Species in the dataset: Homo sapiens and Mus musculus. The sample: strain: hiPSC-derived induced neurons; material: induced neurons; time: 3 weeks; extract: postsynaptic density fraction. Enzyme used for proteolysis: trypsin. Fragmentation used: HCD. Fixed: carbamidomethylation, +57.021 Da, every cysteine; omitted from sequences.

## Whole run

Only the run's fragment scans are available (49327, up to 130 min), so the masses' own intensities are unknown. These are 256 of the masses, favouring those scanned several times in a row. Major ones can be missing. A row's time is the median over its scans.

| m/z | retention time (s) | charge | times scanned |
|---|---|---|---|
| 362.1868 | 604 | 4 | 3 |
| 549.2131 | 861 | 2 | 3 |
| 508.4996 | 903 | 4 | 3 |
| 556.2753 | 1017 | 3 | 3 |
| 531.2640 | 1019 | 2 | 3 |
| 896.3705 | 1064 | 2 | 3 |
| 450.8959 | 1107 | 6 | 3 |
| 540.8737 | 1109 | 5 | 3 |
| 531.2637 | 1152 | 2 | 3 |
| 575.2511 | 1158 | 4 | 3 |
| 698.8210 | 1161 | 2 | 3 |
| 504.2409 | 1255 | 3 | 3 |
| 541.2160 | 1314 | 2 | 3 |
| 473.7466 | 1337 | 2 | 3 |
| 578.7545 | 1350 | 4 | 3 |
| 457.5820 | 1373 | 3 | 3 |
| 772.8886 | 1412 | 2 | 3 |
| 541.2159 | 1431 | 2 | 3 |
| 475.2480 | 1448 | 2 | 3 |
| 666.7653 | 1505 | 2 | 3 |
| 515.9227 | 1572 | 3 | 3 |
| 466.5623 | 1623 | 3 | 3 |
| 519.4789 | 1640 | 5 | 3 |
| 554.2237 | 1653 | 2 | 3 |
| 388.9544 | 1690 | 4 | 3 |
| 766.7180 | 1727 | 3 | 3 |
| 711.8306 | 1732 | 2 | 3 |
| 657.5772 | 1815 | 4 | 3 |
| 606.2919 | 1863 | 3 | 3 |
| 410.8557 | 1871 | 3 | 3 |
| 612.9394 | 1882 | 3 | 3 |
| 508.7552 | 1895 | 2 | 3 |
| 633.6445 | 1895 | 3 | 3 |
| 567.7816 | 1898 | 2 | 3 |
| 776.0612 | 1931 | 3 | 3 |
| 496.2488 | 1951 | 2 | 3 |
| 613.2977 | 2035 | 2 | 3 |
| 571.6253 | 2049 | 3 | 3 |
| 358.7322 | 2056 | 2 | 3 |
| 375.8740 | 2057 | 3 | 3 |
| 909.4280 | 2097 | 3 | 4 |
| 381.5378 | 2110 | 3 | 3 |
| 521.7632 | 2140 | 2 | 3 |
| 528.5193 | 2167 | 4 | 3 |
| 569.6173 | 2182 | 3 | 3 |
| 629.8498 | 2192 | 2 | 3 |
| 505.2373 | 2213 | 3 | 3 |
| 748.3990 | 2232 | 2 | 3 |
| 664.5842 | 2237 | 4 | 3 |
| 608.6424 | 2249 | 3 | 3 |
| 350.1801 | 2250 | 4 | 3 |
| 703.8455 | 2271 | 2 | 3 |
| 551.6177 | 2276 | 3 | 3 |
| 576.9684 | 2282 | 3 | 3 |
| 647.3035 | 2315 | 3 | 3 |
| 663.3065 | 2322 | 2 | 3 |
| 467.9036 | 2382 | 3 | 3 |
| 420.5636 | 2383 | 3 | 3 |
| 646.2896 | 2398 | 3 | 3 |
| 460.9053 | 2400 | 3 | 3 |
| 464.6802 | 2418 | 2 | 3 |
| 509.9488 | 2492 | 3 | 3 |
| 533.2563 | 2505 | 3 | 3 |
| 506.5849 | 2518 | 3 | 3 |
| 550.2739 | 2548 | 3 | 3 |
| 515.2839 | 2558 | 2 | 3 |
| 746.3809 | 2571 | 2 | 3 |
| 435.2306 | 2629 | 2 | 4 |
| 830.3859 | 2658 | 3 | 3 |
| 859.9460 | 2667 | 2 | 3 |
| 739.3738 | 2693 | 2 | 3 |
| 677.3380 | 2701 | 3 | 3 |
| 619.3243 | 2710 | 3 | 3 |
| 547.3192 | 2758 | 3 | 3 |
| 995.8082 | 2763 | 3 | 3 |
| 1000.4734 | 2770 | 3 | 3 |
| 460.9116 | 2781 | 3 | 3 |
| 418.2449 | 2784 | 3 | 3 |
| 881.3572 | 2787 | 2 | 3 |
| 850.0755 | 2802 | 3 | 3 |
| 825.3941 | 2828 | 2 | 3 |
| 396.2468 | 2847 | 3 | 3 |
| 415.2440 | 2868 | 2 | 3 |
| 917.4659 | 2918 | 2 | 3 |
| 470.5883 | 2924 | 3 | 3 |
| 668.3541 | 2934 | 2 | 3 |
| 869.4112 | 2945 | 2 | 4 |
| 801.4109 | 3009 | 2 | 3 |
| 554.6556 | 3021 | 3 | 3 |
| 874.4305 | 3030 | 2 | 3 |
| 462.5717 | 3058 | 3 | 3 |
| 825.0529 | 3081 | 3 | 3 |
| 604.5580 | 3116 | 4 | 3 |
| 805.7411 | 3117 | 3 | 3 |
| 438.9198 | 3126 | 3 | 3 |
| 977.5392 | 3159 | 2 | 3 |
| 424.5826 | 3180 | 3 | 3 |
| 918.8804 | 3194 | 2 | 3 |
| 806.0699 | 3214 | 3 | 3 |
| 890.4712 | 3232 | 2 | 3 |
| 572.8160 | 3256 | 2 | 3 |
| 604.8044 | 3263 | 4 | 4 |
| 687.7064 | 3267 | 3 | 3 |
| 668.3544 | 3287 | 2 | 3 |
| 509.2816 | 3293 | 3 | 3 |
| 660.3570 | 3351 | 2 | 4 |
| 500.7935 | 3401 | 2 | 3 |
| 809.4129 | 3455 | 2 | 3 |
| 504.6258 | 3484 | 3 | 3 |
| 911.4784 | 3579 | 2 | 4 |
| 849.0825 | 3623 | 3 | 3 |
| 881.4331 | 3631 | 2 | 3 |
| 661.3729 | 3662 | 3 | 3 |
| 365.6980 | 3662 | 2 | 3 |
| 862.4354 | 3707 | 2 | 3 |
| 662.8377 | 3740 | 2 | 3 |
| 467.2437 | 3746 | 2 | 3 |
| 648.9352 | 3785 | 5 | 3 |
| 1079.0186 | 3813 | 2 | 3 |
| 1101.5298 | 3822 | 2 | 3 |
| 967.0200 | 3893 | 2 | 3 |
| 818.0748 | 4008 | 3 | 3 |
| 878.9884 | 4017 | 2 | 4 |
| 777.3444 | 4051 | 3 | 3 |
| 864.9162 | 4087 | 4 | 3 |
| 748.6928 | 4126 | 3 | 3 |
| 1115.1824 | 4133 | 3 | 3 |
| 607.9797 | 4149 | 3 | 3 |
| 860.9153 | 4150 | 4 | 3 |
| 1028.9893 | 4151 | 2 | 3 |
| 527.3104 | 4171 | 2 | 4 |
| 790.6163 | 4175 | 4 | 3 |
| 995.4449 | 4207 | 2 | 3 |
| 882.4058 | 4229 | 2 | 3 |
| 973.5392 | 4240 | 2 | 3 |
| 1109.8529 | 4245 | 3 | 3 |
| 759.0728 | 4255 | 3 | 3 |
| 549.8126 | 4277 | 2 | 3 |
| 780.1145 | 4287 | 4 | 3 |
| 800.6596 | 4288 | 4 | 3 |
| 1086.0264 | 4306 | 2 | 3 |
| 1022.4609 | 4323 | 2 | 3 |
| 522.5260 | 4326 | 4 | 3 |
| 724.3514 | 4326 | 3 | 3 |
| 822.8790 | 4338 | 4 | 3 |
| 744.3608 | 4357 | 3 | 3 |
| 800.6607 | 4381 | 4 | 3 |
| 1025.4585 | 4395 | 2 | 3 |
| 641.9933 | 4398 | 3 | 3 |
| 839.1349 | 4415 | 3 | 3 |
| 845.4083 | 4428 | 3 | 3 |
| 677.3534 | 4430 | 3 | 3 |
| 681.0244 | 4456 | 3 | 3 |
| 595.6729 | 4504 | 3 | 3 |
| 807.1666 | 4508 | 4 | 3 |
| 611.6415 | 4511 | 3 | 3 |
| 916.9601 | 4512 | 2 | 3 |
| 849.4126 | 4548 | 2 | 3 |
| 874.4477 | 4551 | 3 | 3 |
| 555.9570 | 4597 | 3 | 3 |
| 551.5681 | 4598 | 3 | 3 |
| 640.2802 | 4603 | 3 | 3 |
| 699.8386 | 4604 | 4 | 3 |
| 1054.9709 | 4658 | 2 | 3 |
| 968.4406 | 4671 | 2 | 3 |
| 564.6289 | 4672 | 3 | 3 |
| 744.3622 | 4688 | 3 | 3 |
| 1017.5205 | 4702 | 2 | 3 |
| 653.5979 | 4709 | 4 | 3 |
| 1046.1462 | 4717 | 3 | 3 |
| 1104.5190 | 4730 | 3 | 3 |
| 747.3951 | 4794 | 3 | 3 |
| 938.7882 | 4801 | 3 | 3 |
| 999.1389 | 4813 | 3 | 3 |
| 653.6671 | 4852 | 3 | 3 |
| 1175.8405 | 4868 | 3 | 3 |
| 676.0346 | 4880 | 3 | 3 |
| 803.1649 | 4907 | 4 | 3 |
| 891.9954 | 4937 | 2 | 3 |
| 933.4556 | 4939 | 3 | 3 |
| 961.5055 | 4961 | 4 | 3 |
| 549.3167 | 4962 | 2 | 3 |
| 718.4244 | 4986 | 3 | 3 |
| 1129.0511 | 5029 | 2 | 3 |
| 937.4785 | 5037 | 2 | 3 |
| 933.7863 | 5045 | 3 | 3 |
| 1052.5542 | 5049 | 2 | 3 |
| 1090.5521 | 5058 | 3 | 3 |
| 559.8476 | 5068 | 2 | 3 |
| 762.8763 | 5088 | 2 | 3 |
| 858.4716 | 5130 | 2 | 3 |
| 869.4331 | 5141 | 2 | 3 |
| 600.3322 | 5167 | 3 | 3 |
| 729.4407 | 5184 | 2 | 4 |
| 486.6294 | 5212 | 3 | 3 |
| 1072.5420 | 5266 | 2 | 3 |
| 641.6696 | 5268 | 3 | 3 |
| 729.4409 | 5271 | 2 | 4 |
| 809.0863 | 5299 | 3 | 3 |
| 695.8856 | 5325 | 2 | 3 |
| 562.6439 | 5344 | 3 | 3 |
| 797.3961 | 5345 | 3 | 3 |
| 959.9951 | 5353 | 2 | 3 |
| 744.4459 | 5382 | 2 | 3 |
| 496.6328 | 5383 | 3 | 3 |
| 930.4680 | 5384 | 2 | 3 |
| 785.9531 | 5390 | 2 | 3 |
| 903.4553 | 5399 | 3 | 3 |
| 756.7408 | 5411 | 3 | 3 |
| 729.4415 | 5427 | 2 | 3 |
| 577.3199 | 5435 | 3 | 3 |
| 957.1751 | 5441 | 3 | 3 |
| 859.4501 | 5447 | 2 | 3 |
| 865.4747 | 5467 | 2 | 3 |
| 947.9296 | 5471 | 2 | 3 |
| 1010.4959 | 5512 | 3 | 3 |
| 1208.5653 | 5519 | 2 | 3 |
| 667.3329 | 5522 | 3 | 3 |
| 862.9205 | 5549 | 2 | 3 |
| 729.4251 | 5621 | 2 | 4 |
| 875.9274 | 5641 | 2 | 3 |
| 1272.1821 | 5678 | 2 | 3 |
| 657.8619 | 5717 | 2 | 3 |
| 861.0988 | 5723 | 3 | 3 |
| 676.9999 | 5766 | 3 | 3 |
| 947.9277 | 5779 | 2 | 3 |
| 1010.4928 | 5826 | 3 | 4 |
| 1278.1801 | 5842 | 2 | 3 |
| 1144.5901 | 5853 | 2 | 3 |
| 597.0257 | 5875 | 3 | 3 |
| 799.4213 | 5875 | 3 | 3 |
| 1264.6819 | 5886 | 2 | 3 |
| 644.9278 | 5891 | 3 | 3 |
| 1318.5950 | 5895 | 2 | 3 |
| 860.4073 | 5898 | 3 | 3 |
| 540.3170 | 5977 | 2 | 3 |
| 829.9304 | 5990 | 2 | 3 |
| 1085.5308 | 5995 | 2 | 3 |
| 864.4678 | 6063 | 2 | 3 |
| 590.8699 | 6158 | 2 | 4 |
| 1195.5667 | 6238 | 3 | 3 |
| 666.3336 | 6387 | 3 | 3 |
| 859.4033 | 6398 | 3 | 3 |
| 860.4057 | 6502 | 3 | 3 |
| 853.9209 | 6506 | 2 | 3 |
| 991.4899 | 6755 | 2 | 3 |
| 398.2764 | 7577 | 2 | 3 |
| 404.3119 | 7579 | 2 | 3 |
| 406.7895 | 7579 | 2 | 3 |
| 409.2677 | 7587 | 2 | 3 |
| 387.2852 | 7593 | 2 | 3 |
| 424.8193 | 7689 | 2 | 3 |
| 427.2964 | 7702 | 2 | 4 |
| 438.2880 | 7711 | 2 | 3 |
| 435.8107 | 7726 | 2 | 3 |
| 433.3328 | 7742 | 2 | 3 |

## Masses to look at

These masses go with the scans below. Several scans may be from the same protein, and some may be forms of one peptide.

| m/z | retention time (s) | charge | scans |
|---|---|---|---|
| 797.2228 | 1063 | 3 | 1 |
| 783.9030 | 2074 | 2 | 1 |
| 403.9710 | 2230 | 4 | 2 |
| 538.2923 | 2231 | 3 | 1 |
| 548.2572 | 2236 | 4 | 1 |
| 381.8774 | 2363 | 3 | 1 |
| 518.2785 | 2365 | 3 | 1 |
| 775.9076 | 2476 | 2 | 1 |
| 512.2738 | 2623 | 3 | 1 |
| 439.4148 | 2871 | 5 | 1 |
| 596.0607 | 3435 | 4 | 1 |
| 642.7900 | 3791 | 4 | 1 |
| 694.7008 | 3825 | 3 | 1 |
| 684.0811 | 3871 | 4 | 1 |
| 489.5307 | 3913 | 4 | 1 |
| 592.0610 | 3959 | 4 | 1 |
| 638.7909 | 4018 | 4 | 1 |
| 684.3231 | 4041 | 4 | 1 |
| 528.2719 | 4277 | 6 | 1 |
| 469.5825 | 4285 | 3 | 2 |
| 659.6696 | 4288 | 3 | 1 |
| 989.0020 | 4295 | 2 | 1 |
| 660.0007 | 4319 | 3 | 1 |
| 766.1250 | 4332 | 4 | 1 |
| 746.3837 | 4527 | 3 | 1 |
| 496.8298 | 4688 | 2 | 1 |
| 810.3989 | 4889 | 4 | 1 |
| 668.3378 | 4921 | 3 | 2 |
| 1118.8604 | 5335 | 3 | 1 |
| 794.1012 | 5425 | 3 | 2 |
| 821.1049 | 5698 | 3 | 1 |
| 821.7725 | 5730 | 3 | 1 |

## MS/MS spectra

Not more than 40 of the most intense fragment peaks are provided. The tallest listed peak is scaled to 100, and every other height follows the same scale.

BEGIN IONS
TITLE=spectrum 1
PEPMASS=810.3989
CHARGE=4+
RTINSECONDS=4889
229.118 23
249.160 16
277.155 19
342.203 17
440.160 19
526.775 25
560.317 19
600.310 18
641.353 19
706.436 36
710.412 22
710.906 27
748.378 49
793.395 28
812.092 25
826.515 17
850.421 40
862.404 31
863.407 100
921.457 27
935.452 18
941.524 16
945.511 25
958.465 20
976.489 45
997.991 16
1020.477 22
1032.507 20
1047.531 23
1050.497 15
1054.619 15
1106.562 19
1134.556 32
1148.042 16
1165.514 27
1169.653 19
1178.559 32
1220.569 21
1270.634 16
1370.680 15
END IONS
Peak assignments:
826.515  y7
941.524  y8
1054.619  y9
1169.653  y10
710.412  y12++
958.465  y24+++
Assignment: LSYAEM[Oxidation]AEDYPRYPDIHDLDLTLLNPR as its M+2 isotope (60%)
Source protein: H(+)/Cl(-) exchange transporter 6 (CLCN6, P51797), if the peptide is right

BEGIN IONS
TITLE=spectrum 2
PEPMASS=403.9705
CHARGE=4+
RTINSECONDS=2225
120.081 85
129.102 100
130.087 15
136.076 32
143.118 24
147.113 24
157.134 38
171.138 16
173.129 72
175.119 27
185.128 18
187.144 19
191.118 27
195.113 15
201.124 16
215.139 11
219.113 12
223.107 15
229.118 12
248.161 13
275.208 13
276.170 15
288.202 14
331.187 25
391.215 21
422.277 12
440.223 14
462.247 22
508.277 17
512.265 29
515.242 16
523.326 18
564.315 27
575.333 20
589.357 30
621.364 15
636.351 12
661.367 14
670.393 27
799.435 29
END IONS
Peak assignments:
147.113  y1
275.208  y2
422.277  y3
523.326  y4
670.393  y5
799.435  y6
201.124  b2
129.102  y1-H2O
130.087  y1-NH3
391.215  y6-H2O++
173.129  a2
120.081  imm. F
Assignment: SLKEGEAVEFTFKK (99%)
Source protein: Protein lin-28 homolog A (LIN28A, Q9H9Z2)

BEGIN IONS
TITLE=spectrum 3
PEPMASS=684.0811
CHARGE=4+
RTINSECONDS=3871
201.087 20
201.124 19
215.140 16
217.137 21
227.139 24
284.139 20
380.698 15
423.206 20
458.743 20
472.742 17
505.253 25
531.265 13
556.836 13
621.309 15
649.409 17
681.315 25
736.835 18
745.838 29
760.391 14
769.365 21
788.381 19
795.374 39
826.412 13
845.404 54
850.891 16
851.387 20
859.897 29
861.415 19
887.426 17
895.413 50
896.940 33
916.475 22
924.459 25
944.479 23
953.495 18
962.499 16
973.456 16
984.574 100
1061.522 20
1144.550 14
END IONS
Peak assignments:
649.409  y5
924.459  y7
1061.522  y8
531.265  y8++
681.315  y11++
745.838  y12++
795.374  y13++
859.897  y14++
895.413  y15++
973.456  y17++
505.253  b4
788.381  b6
845.404  b7
423.206  b7++
944.479  b8
472.742  b8++
1144.550  b10
736.835  y12-H2O++
850.891  y14-H2O++
851.387  y14-NH3++
760.391  a6
916.475  a8
201.087  AE internal
215.140  TI internal
284.139  PW internal
Assignment: GRQYPWGVAEVENGEHCDFTILR (99%)
Source protein: Septin-7 (SEPTIN7, Q16181)

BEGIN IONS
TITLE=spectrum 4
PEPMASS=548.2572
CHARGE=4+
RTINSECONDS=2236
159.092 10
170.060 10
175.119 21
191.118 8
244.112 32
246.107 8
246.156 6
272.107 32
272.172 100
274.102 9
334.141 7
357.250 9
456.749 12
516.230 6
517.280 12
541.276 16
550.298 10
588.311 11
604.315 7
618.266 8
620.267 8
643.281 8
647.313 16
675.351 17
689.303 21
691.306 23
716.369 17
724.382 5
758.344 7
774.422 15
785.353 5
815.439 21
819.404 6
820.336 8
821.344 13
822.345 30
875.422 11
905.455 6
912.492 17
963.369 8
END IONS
Peak assignments:
357.250  y3
517.280  y4
604.315  y5
675.351  y6
774.422  y7
905.455  y8
516.230  y17++++
643.281  b10++
758.344  b12++
272.107  b2-NH3
785.353  b13-NH3++
Assignment: KCHFCQSISHMVASCPLK (90%)
Source protein: Protein lin-28 homolog A (LIN28A, Q9H9Z2)

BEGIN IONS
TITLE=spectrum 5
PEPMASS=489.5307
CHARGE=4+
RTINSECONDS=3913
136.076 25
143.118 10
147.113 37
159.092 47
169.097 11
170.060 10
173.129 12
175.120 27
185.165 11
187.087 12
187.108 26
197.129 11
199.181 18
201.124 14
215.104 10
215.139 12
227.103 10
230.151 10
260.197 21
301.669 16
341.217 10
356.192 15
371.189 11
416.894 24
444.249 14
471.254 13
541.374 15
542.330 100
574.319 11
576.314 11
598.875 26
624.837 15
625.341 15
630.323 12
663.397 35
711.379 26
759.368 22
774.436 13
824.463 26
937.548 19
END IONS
Peak assignments:
147.113  y1
260.197  y2
542.330  y9++
598.875  y10++
663.397  y11++
230.151  b2
444.249  b4
630.323  b5
759.368  b6
371.189  b6-H2O++
173.129  SL-CO internal
187.108  DV-CO internal
201.124  SL internal
215.104  DV internal
711.379  PRESLQ internal
159.092  imm. W
Assignment: TKDVWEIPRESLQLIK (90%)
Source protein: Tyrosine-protein kinase Fyn (FYN, P06241)

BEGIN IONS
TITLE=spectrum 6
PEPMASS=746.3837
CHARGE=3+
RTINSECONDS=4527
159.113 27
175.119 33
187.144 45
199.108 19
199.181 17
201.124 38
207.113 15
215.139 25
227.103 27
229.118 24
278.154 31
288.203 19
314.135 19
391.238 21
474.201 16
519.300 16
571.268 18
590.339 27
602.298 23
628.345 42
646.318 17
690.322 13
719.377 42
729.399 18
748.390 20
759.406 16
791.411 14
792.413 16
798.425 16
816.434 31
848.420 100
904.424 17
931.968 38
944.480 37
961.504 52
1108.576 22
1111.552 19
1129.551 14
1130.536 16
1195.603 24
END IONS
Peak assignments:
278.154  y2
391.238  y3
519.300  y4
590.339  y5
719.377  y6
848.420  y7
961.504  y8
1108.576  y9
1195.603  y10
215.139  b2
729.399  b7
816.434  b8
1129.551  b11
944.480  y8-NH3
798.425  b8-H2O
1111.552  b11-H2O
187.144  a2
199.108  PE-CO internal
227.103  PE internal
314.135  SPE internal
474.201  PGTMS internal
Assignment: TLKPGTMSPESFLEEAQIMK (99%)
Source protein: Tyrosine-protein kinase Fyn (FYN, P06241)

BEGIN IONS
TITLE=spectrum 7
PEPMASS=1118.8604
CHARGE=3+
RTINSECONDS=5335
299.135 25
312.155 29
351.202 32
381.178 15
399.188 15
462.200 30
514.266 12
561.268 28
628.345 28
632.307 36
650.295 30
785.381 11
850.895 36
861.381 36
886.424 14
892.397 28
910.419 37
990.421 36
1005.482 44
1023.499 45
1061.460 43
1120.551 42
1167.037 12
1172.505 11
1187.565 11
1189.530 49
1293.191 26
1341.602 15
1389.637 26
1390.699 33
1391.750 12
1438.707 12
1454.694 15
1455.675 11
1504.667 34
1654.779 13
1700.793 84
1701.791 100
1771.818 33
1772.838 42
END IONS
Peak assignments:
351.202  y3
514.266  y4
861.381  y6
990.421  y7
1061.460  y8
1189.530  y9
1389.637  y11
1504.667  y12
1700.793  y14
850.895  y14++
1771.818  y15
886.424  y15++
910.419  b9
1023.499  b10
1120.551  b11
1654.779  b16
1172.505  y9-NH3
892.397  b9-H2O
1005.482  b10-H2O
299.135  PSN internal
312.155  PVD internal
399.188  PVDS internal
462.200  PSNY internal
561.268  PSNYV internal
632.307  PSNYVA internal
1701.791  y14 13C
Assignment: SLTTGETGYIPSNYVAPVDSIQAEEW[Dioxidation]YFGK (40%)
Source protein: Tyrosine-protein kinase Fyn (FYN, P06241), if the peptide is right

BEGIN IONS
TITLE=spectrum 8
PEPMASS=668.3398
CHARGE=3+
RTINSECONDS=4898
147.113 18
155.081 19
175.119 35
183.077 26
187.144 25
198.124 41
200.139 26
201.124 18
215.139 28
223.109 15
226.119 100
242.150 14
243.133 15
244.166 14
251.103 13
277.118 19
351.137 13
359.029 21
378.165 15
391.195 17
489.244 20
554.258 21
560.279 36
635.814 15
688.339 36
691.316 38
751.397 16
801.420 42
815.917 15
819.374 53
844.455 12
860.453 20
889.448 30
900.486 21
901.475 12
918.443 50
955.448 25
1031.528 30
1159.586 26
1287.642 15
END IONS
Peak assignments:
175.119  y1
391.195  y3
554.258  y4
691.316  y5
819.374  y6
918.443  y7
1031.528  y8
1159.586  y9
1287.642  y10
751.397  y12++
815.917  y13++
889.448  y14++
226.119  b2
635.814  y10-NH3++
955.448  b8-NH3
198.124  a2
187.144  TL-CO internal
215.139  TL internal
223.109  YS-CO internal
242.150  LQ internal
251.103  YS internal
277.118  FE internal
378.165  FET internal
Assignment: [Delta:H(2)C(2)]-AQFETLQQLVQHYSER (80%)
Source protein: Tyrosine-protein kinase Fyn (FYN, P06241), if the peptide is right

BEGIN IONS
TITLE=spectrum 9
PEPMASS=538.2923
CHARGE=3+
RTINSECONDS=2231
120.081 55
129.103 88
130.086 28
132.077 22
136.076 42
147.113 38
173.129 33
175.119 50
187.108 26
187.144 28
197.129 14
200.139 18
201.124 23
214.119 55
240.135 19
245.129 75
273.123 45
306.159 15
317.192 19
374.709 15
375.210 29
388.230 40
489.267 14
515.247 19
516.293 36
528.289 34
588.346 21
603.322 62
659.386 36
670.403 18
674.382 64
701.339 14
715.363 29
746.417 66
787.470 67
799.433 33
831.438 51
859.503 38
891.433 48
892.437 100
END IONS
Same neutral mass as scan 2, at another charge and at about the same time. Recurring here: scan 2's b2, y1 and y6.
Peak assignments:
147.113  y1
799.433  y6
201.124  b2
715.363  b7
129.103  y1-H2O
130.086  y1-NH3
173.129  a2
120.081  imm. F
Assignment: SLKEGEAVEFTFKK (90%)
Source protein: Protein lin-28 homolog A (LIN28A, Q9H9Z2)

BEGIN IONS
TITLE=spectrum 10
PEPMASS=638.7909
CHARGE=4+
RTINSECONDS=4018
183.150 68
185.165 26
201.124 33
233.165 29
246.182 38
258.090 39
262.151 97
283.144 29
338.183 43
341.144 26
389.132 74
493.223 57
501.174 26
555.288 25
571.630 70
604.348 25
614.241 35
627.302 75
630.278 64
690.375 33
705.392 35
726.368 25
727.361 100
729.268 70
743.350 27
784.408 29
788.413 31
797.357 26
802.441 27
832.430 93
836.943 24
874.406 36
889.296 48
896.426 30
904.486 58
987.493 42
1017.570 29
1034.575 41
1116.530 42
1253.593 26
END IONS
Peak assignments:
493.223  y3
630.278  y4
874.406  y6
987.493  y7
1116.530  y8
1253.593  y9
627.302  y9++
727.361  y11++
832.430  y13++
555.288  y13+++
389.132  b3
614.241  b5
729.268  b6
889.296  b7
201.124  IS internal
258.090  PC internal
338.183  SLH internal
341.144  PQD internal
501.174  CPQD internal
Assignment: MPCPQDCPISLHELMIHCWK (98%)
Source protein: Tyrosine-protein kinase Fyn (FYN, P06241)

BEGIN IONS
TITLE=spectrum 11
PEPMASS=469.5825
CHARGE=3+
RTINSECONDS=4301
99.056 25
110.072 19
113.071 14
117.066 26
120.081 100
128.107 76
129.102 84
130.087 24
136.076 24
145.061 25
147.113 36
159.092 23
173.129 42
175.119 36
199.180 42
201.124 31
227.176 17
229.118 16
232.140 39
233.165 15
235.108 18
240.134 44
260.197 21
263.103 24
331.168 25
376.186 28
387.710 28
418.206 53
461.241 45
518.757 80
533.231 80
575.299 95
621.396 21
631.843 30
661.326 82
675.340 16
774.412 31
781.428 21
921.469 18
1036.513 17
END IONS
Peak assignments:
175.119  y1
232.140  y2
418.206  y4
533.231  y5
661.326  y6
331.168  y6++
774.412  y7
387.710  y7++
921.469  y8
461.241  y8++
1036.513  y9
518.757  y9++
575.299  y10++
631.843  y11++
145.061  b2
240.134  b3-H2O
117.066  a2
173.129  SL-CO internal
199.180  LL-CO internal
201.124  SL internal
227.176  LL internal
229.118  LD internal
235.108  DF-CO internal
263.103  DF internal
376.186  LDF internal
120.081  imm. F
Assignment: GSLLDFLKDGEGR (99%)
Source protein: Tyrosine-protein kinase Fyn (FYN, P06241)

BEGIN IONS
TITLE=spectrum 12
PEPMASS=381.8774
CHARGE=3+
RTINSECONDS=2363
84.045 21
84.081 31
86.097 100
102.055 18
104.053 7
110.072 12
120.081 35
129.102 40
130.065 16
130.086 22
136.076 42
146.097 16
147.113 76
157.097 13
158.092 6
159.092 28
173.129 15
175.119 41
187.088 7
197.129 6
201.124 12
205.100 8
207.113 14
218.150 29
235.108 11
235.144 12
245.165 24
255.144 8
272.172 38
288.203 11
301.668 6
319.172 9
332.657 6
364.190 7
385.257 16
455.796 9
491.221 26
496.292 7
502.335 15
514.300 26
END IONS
Peak assignments:
175.119  y1
272.172  y2
385.257  y3
514.300  y4
158.092  y1-NH3
255.144  y2-NH3
496.292  y4-H2O
84.045  imm. E-H2O
84.081  imm. K-NH3
86.097  imm. L/I
102.055  imm. E
159.092  imm. W
Assignment: TKDVWEIPR (98%)
Source protein: Tyrosine-protein kinase Fyn (FYN, P06241)

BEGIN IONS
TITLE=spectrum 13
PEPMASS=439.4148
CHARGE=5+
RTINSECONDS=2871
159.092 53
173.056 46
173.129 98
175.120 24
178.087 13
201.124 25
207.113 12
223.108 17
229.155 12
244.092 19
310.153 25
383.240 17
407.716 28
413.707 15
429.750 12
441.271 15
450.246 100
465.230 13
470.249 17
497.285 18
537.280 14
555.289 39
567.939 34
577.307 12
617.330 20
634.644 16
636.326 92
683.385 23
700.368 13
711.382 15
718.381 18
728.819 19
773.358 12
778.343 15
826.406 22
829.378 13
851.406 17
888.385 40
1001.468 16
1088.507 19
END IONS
Peak assignments:
383.240  y3
555.289  y5
683.385  y6
407.716  y7++
465.230  y8++
851.406  y14++
567.939  y14+++
634.644  y16+++
229.155  y2-NH3
537.280  y5-H2O
159.092  imm. W
Assignment: GAYSLSIRDWDDMKGDHVK (90%)
Source protein: Tyrosine-protein kinase Fyn (FYN, P06241)

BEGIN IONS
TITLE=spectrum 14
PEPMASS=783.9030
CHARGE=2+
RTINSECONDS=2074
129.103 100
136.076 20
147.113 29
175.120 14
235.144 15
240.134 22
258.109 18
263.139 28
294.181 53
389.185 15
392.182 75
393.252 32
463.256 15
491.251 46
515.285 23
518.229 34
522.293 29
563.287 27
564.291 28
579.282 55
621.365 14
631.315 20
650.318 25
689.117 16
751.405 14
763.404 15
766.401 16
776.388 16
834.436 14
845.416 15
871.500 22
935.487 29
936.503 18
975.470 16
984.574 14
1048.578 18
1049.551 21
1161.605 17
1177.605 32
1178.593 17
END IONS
Peak assignments:
147.113  y1
579.282  y5
650.318  y6
763.404  y7
834.436  y8
935.487  y9
129.103  y1-H2O
515.285  y5-CH4SO
Assignment: M[Oxidation]QKEVTALAPSTM[Oxidation]K (90%)
Source protein: Actin, cytoplasmic 1 (Actb, Q3UBP6, Mus musculus)

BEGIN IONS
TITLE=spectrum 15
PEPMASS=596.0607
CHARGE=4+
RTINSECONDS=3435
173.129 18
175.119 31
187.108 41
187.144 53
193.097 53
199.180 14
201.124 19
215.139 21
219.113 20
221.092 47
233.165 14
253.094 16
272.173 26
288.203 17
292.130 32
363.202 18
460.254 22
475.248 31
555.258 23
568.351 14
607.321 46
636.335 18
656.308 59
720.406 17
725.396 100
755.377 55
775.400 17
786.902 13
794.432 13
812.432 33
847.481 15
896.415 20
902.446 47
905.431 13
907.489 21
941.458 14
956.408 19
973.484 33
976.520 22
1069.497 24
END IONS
Peak assignments:
847.481  y7
976.520  y8
775.400  y13++
215.139  b2
187.144  a2
Assignment: TLKPGTM[Oxidation]SPESFLEEAQIMKK (60%)
Source protein: Tyrosine-protein kinase Fyn (FYN, P06241), if the peptide is right

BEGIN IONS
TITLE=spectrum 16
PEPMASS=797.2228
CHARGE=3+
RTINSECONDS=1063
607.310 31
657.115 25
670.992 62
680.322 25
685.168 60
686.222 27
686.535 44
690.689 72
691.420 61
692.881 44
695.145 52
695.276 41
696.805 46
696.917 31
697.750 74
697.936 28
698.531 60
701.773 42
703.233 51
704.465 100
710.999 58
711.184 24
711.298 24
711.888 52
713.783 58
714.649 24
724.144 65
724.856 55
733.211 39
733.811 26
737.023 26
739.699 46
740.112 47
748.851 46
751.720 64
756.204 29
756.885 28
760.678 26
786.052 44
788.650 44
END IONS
Peak assignments: -
Assignment: unknown

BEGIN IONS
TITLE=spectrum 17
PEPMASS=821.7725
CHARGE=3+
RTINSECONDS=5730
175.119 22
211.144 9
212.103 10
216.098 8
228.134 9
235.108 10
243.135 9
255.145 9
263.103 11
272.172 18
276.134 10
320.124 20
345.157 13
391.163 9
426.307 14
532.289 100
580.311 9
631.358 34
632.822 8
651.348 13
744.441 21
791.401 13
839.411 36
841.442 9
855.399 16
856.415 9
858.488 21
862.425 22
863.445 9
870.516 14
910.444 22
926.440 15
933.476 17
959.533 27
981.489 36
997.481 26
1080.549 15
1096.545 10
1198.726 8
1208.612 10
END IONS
Peak assignments:
175.119  y1
580.311  y4
651.348  y5
839.411  y7
910.444  y8
981.489  y9
1080.549  y10
1208.612  y11
856.415  y16++
426.307  b4
Assignment: ALKLPNLVDM[Oxidation]AAQVAAGMAYIER as its M+2 isotope (85%); alternatively ALKLPN[Deamidated]LVDM[Oxidation]AAQVAAGMAYIER as its M+1 isotope (5%)
Source protein: Tyrosine-protein kinase Fyn (FYN, P06241)

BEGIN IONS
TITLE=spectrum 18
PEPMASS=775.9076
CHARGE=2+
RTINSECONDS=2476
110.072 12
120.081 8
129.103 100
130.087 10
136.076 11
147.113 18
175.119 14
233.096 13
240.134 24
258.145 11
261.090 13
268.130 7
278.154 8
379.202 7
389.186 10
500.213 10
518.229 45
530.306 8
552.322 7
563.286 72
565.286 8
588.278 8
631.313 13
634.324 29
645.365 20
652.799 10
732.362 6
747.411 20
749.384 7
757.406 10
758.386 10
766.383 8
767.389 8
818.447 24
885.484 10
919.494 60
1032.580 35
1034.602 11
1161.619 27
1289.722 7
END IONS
Against scan 14, this peptide measures about 15.99 Da lighter. Recurring here: that scan's y1. Shifted by that mass: that scan's y5 to 563.286, y6 to 634.324, y7 to 747.411, y8 to 818.447, y9 to 919.494.
Peak assignments:
147.113  y1
278.154  y2
379.202  y3
563.286  y5
634.324  y6
747.411  y7
818.447  y8
919.494  y9
129.103  y1-H2O
130.087  y1-NH3
767.389  parent-NH3++
Assignment: M[Oxidation]QKEVTALAPSTMK (90%)
Source protein: Actin, cytoplasmic 1 (Actb, Q3UBP6, Mus musculus)

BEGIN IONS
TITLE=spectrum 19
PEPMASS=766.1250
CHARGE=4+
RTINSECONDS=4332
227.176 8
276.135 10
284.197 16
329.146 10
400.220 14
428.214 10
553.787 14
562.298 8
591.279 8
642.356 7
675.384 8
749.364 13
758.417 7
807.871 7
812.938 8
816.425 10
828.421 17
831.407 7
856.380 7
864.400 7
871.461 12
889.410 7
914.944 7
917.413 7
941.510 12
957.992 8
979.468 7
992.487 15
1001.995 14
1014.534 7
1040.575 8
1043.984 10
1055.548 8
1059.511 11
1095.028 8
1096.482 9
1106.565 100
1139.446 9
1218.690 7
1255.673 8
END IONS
Peak assignments:
562.298  y6
675.384  y7
871.461  y17++
1001.995  y19++
1095.028  y21++
284.197  b3
1059.511  b10
Assignment: VAILVDDM[Oxidation]ADTCGTICHAADKLLSAGATR (60%)
Source protein: Ribose-phosphate pyrophosphokinase 1 (PRPS1, P60891), if the peptide is right
Likely interfering peptide: RISAEGVDIVLDCLCGDNTGK/3 at m/z 764.70, with y6 591.279, b8 828.421, y8 864.400, b9 941.510, b10 1040.575, y10 1139.446

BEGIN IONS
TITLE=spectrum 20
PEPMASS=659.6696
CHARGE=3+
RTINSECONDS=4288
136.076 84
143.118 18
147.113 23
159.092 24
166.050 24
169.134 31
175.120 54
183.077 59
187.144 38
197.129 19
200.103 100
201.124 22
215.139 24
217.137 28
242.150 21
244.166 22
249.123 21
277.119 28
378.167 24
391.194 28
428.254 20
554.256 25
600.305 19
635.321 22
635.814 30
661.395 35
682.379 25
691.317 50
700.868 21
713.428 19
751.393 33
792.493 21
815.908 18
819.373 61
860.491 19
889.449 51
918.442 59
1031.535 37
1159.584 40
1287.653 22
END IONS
Peak assignments:
175.120  y1
391.194  y3
554.256  y4
691.317  y5
819.373  y6
918.442  y7
1031.535  y8
1159.584  y9
1287.653  y10
700.868  y11++
751.393  y12++
815.908  y13++
889.449  y14++
200.103  b2
635.321  y10-H2O++
635.814  y10-NH3++
183.077  b2-NH3
187.144  TL-CO internal
197.129  TL-H2O internal
215.139  TL internal
242.150  LQ internal
249.123  FE-CO internal
277.119  FE internal
378.167  FET internal
136.076  imm. Y
Assignment: AQFETLQQLVQHYSER (99%)
Source protein: Tyrosine-protein kinase Fyn (FYN, P06241)

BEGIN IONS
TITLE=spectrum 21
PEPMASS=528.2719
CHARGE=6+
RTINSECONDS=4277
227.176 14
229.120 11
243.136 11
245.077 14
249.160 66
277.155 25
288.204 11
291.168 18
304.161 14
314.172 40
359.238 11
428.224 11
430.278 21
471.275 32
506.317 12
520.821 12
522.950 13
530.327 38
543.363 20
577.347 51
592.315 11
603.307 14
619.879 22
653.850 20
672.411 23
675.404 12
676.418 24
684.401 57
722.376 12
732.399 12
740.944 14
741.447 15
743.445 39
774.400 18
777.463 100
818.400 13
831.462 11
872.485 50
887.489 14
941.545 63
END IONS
Peak assignments:
291.168  y3
428.224  y4
732.399  b6
831.462  b7
592.315  b10++
Assignment: IKVDEFVTHNLSFDEINKAFELM[Oxidation]HSGK (60%)
Source protein: Alcohol dehydrogenase class-3 (ADH5, P11766), if the peptide is right

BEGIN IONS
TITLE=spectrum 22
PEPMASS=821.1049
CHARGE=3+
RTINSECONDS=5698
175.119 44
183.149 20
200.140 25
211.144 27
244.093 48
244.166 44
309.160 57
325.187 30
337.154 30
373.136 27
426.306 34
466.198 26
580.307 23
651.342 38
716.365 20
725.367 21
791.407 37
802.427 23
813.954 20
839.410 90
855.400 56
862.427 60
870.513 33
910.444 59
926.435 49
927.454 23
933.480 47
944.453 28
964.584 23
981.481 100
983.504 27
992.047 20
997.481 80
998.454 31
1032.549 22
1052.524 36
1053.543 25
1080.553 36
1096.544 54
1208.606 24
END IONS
Peak assignments:
175.119  y1
580.307  y4
651.342  y5
839.410  y7
910.444  y8
981.481  y9
1080.553  y10
1208.606  y11
426.306  b4
964.584  b9
325.187  LPN internal
Assignment: ALKLPNLVDM[Oxidation]AAQVAAGMAYIER (85%)
Source protein: Tyrosine-protein kinase Fyn (FYN, P06241)

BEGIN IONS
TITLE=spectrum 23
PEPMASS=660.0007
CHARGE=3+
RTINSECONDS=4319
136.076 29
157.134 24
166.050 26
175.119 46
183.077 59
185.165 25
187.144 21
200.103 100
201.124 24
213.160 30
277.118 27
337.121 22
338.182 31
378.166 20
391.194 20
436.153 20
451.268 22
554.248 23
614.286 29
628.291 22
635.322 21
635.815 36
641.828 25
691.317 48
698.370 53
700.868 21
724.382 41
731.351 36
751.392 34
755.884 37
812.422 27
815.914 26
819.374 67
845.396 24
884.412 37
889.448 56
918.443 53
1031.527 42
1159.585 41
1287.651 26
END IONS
Peak assignments:
175.119  y1
391.194  y3
691.317  y5
819.374  y6
918.443  y7
1031.527  y8
1159.585  y9
1287.651  y10
700.868  y11++
751.392  y12++
815.914  y13++
889.448  y14++
200.103  b2
635.322  y10-H2O++
635.815  y10-NH3++
183.077  b2-NH3
185.165  LV-CO internal
213.160  LV internal
277.118  FE internal
378.166  FET internal
136.076  imm. Y
Assignment: AQFETLQQLVQHYSER as its M+1 isotope (90%)
Source protein: Tyrosine-protein kinase Fyn (FYN, P06241)

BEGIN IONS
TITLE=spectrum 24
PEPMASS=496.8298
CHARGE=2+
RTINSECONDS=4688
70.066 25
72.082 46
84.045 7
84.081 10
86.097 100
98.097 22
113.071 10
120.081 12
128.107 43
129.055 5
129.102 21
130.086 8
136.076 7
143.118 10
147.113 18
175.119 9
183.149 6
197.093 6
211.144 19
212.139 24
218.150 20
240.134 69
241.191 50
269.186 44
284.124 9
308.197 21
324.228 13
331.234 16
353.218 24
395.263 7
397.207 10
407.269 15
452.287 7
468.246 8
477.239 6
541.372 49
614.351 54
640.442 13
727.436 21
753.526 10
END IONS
Peak assignments:
147.113  y1
640.442  y6
753.526  y7
240.134  b2
353.218  b3
129.102  y1-H2O
130.086  y1-NH3
84.045  a1
212.139  a2
324.228  IPL internal
70.066  imm. P
84.081  imm. K-NH3
86.097  imm. L/I
Assignment: [Gln->pyro-Glu]-QKIPLGILK (25%)
Source protein: ATPase MORC2B (Morc2b, Q8C5W4, Mus musculus), if the peptide is right

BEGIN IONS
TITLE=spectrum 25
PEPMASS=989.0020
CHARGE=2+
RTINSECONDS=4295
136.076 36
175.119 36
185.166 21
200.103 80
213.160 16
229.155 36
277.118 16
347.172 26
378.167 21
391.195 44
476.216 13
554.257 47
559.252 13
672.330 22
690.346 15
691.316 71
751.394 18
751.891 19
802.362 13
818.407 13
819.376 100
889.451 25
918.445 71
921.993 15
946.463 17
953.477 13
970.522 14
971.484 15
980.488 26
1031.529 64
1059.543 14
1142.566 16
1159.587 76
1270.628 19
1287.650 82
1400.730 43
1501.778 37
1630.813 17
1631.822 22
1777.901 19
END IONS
Same neutral mass as scan 20, at another charge and at about the same time. Recurring here: scan 20's y5, y6, y7, y8, y9, y10, y12++ and y14++.
Peak assignments:
175.119  y1
391.195  y3
554.257  y4
691.316  y5
819.376  y6
918.445  y7
1031.529  y8
1159.587  y9
1287.650  y10
1400.730  y11
1501.778  y12
751.394  y12++
1630.813  y13
1777.901  y14
889.451  y14++
953.477  y15++
200.103  b2
347.172  b3
476.216  b4
690.346  b6
818.407  b7
946.463  b8
1059.543  b9
1142.566  y9-NH3
1270.628  y10-NH3
559.252  b5-H2O
672.330  b6-H2O
980.488  parent-NH3++
185.166  LV-CO internal
213.160  LV internal
277.118  FE internal
378.167  FET internal
136.076  imm. Y
751.891  y12++ 13C
1631.822  y13 13C
Assignment: AQFETLQQLVQHYSER (99%)
Source protein: Tyrosine-protein kinase Fyn (FYN, P06241)

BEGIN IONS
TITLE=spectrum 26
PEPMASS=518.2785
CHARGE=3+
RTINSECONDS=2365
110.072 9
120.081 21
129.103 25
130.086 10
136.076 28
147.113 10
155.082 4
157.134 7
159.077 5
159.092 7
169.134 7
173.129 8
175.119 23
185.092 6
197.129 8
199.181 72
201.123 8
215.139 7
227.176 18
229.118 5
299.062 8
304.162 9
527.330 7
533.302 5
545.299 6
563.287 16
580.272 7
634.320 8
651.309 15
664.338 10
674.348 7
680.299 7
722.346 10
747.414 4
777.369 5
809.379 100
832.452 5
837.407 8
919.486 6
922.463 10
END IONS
Peak assignments:
147.113  y1
563.287  y5
634.320  y6
747.414  y7
919.486  y9
129.103  y1-H2O
130.086  y1-NH3
Assignment: M[Oxidation]QKEVTALAPSTMK as its M+2 isotope (75%)
Source protein: Actin, cytoplasmic 1 (Actb, Q3UBP6, Mus musculus), if the peptide is right

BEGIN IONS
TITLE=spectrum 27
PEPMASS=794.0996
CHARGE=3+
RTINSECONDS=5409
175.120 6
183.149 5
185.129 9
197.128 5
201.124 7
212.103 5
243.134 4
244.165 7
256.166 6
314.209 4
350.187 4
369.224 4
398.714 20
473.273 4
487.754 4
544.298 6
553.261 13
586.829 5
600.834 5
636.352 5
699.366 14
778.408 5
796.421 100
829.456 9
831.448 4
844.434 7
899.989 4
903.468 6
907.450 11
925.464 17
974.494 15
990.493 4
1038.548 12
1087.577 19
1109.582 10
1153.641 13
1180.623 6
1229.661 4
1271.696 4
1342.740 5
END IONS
Peak assignments:
244.165  y2
473.273  y4
699.366  y6
350.187  y6++
796.421  y7
398.714  y7++
925.464  y8
1038.548  y9
1109.582  y10
1180.623  y11
903.468  b8
974.494  b9
487.754  b9++
1087.577  b10
544.298  b10++
600.834  b11++
1271.696  b12
636.352  b12++
1342.740  b13
778.408  y7-H2O
907.450  y8-H2O
185.129  AI internal
243.134  LE internal
256.166  LAA internal
553.261  PPETQ internal
Assignment: GLKNVFDEAILAALEPPETQPK (99%)
Source protein: a variant or close relative of Cell division control protein 42 homolog (CDC42, P60953)

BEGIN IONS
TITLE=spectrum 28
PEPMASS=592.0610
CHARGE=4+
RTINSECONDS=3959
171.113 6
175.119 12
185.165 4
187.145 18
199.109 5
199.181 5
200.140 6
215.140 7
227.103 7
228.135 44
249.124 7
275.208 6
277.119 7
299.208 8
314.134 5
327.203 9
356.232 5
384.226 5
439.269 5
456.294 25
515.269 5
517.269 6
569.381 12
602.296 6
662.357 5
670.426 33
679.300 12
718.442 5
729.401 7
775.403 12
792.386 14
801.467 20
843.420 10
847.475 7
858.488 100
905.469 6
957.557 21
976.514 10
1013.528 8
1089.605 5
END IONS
Relative to scan 6, this peptide measures about 128.09 Da heavier. Recurring here: scan 6's b2 and b7. Moved by the same mass: that scan's y6 to 847.475 (y7 here), y7 to 976.514 (y8 here), y8 to 1089.605 (y9 here).
Peak assignments:
275.208  y2
718.442  y6
847.475  y7
976.514  y8
1089.605  y9
662.357  y11++
775.403  y13++
517.269  y13+++
215.140  b2
729.401  b7
187.145  a2
Assignment: TLKPGTMSPESFLEEAQIMKK (90%)
Source protein: Tyrosine-protein kinase Fyn (FYN, P06241)

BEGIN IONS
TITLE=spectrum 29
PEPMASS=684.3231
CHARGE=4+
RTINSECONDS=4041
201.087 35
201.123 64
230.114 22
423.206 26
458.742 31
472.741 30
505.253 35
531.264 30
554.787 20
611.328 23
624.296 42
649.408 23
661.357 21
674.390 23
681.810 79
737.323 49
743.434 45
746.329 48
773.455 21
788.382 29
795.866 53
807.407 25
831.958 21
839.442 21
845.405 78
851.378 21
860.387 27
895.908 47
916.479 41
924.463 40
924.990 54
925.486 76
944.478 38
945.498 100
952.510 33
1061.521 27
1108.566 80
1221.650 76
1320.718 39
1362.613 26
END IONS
Compared with scan 3, the neutral mass is about 0.97 Da heavier. Recurring here: scan 3's b7, b7++, b8, b8++, y5, y7, y8 and y8++. Shifted by that mass, divided by the ion's charge: scan 3's y11++ to 681.810, y12++ to 746.329, y13++ to 795.866, y14++ to 860.387, y15++ to 895.908.
Peak assignments:
649.408  y5
924.463  y7
1061.521  y8
531.264  y8++
624.296  y10++
1362.613  y11
681.810  y11++
746.329  y12++
795.866  y13++
860.387  y14++
895.908  y15++
505.253  b4
788.382  b6
845.405  b7
423.206  b7++
944.478  b8
472.741  b8++
737.323  y12-H2O++
851.378  y14-H2O++
916.479  a8
201.087  AE internal
Assignment: GRQYPWGVAEVEN[Deamidated]GEHCDFTILR (99%)
Source protein: Septin-7 (SEPTIN7, Q16181)

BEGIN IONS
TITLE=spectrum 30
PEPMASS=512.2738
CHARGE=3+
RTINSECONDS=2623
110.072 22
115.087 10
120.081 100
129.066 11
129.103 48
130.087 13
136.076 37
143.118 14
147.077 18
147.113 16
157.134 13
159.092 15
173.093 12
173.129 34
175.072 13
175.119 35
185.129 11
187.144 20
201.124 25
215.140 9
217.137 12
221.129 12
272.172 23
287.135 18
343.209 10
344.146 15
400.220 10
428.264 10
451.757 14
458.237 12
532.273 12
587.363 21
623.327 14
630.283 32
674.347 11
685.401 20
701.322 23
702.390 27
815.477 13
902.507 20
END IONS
Peak assignments:
175.119  y1
587.363  y5
702.390  y6
815.477  y7
902.507  y8
451.757  y8++
623.327  y11++
175.072  b2
147.077  a2
344.146  LDD internal
Assignment: SSLDDLSIDGQVKR as its M+2 isotope (99%)
Source protein: Monoacylglycerol lipase ABHD6 (ABHD6, Q9BV23)

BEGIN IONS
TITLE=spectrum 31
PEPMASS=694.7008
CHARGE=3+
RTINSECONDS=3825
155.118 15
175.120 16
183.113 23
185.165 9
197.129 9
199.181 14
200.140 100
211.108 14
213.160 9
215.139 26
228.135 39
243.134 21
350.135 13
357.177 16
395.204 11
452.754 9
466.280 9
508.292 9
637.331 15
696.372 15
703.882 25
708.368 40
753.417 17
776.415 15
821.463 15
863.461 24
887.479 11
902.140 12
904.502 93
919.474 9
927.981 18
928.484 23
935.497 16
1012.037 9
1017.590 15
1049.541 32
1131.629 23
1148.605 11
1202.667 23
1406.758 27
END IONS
Peak assignments:
466.280  y3
904.502  y7
452.754  y7++
1017.590  y8
1131.629  y9
1202.667  y10
1406.758  y12
703.882  y12++
753.417  y13++
863.461  y15++
927.981  y16++
228.135  b2
357.177  b3
887.479  y7-NH3
919.474  y16-NH3++
211.108  b2-NH3
200.140  a2
215.139  LE-CO internal
243.134  LE internal
350.135  EGY internal
928.484  y16++ 13C
Assignment: NLEGYVGFANLPNQVYRK (99%)
Source protein: Septin-7 (SEPTIN7, Q16181)

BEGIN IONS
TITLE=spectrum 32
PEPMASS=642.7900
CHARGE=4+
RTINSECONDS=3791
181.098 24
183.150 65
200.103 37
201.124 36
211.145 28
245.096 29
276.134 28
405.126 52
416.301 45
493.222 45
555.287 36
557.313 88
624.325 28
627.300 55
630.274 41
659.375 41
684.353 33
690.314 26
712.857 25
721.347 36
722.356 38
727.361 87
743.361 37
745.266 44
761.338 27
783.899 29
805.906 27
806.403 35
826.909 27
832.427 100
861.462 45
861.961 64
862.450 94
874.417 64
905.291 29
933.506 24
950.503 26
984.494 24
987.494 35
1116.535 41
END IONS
Compared with scan 10, this peptide measures about 16.00 Da heavier. Recurring here: scan 10's y3, y7, y8, y9++, y11++, y13++ and y13+++. Shifted by that mass: that scan's b3 to 405.126, b6 to 745.266, b7 to 905.291.
Peak assignments:
493.222  y3
743.361  y5
987.494  y7
1116.535  y8
627.300  y9++
727.361  y11++
783.899  y12++
832.427  y13++
555.287  y13+++
245.096  b2
405.126  b3
745.266  b6
905.291  b7
181.098  b2-CH4SO
183.150  PI-CO internal
201.124  IS internal
211.145  PI internal
Assignment: M[Oxidation]PCPQDCPISLHELMIHCWK (99%)
Source protein: Tyrosine-protein kinase Fyn (FYN, P06241)

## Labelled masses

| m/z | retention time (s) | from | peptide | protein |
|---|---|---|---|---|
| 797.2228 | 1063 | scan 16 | no label | - |
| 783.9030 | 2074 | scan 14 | M[Oxidation]QKEVTALAPSTM[Oxidation]K | Actb |
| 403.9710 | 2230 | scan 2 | SLKEGEAVEFTFKK | LIN28A |
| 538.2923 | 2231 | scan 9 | SLKEGEAVEFTFKK | LIN28A |
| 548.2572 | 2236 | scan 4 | KCHFCQSISHMVASCPLK | LIN28A |
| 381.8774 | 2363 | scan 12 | TKDVWEIPR | FYN |
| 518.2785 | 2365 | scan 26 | M[Oxidation]QKEVTALAPSTMK as its M+2 isotope (uncertain) | Actb, if the peptide is right |
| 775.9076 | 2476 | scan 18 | M[Oxidation]QKEVTALAPSTMK | Actb |
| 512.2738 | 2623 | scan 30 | SSLDDLSIDGQVKR as its M+2 isotope | ABHD6 |
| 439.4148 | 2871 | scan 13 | GAYSLSIRDWDDMKGDHVK | FYN |
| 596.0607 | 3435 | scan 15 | TLKPGTM[Oxidation]SPESFLEEAQIMKK (uncertain) | FYN, if the peptide is right |
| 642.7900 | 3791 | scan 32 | M[Oxidation]PCPQDCPISLHELMIHCWK | FYN |
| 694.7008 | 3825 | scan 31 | NLEGYVGFANLPNQVYRK | SEPTIN7 |
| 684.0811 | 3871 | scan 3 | GRQYPWGVAEVENGEHCDFTILR | SEPTIN7 |
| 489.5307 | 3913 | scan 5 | TKDVWEIPRESLQLIK | FYN |
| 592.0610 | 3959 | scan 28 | TLKPGTMSPESFLEEAQIMKK | FYN |
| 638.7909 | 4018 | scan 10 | MPCPQDCPISLHELMIHCWK | FYN |
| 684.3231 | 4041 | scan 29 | GRQYPWGVAEVEN[Deamidated]GEHCDFTILR | SEPTIN7 |
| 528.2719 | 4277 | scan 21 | IKVDEFVTHNLSFDEINKAFELM[Oxidation]HSGK (uncertain) | ADH5, if the peptide is right |
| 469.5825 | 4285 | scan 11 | GSLLDFLKDGEGR | FYN |
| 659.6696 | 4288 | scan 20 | AQFETLQQLVQHYSER | FYN |
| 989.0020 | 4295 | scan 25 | AQFETLQQLVQHYSER | FYN |
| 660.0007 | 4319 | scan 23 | AQFETLQQLVQHYSER as its M+1 isotope | FYN |
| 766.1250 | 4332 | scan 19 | VAILVDDM[Oxidation]ADTCGTICHAADKLLSAGATR (uncertain) | PRPS1, if the peptide is right |
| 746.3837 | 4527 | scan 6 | TLKPGTMSPESFLEEAQIMK | FYN |
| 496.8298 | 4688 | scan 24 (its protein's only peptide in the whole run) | [Gln->pyro-Glu]-QKIPLGILK (only a guess) | Morc2b, if the peptide is right (rests on one peptide) |
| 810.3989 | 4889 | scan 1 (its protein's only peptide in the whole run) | LSYAEM[Oxidation]AEDYPRYPDIHDLDLTLLNPR as its M+2 isotope (uncertain) | CLCN6, if the peptide is right (rests on one peptide) |
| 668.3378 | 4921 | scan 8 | [Delta:H(2)C(2)]-AQFETLQQLVQHYSER (uncertain) | FYN, if the peptide is right |
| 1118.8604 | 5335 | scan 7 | SLTTGETGYIPSNYVAPVDSIQAEEW[Dioxidation]YFGK (only a guess) | FYN, if the peptide is right |
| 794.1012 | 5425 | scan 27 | GLKNVFDEAILAALEPPETQPK | a variant or close relative of CDC42 |
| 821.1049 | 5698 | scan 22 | ALKLPNLVDM[Oxidation]AAQVAAGMAYIER | FYN |
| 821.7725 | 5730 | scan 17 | ALKLPNLVDM[Oxidation]AAQVAAGMAYIER as its M+2 isotope | FYN |

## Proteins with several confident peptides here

- Scans 2, 4 and 9: 2 peptides of Protein lin-28 homolog A (LIN28A, Q9H9Z2). These scans cover residues 86-99 and 160-177 of its 209 residues.
- Scans 3, 29 and 31: 2 peptides of Septin-7 (SEPTIN7, Q16181). These scans cover residues 26-43 and 264-286 of its 437 residues.
- Scans 5, 6, 10, 11, 12, 13, 17, 20, 22, 23, 25, 28 and 32: 9 peptides of Tyrosine-protein kinase Fyn (FYN, P06241). These scans cover residues 183-201, 219-234, 260-275, 300-320, 348-383 and 485-504 of its 537 residues. Scans 7, 8 and 15 may belong here too.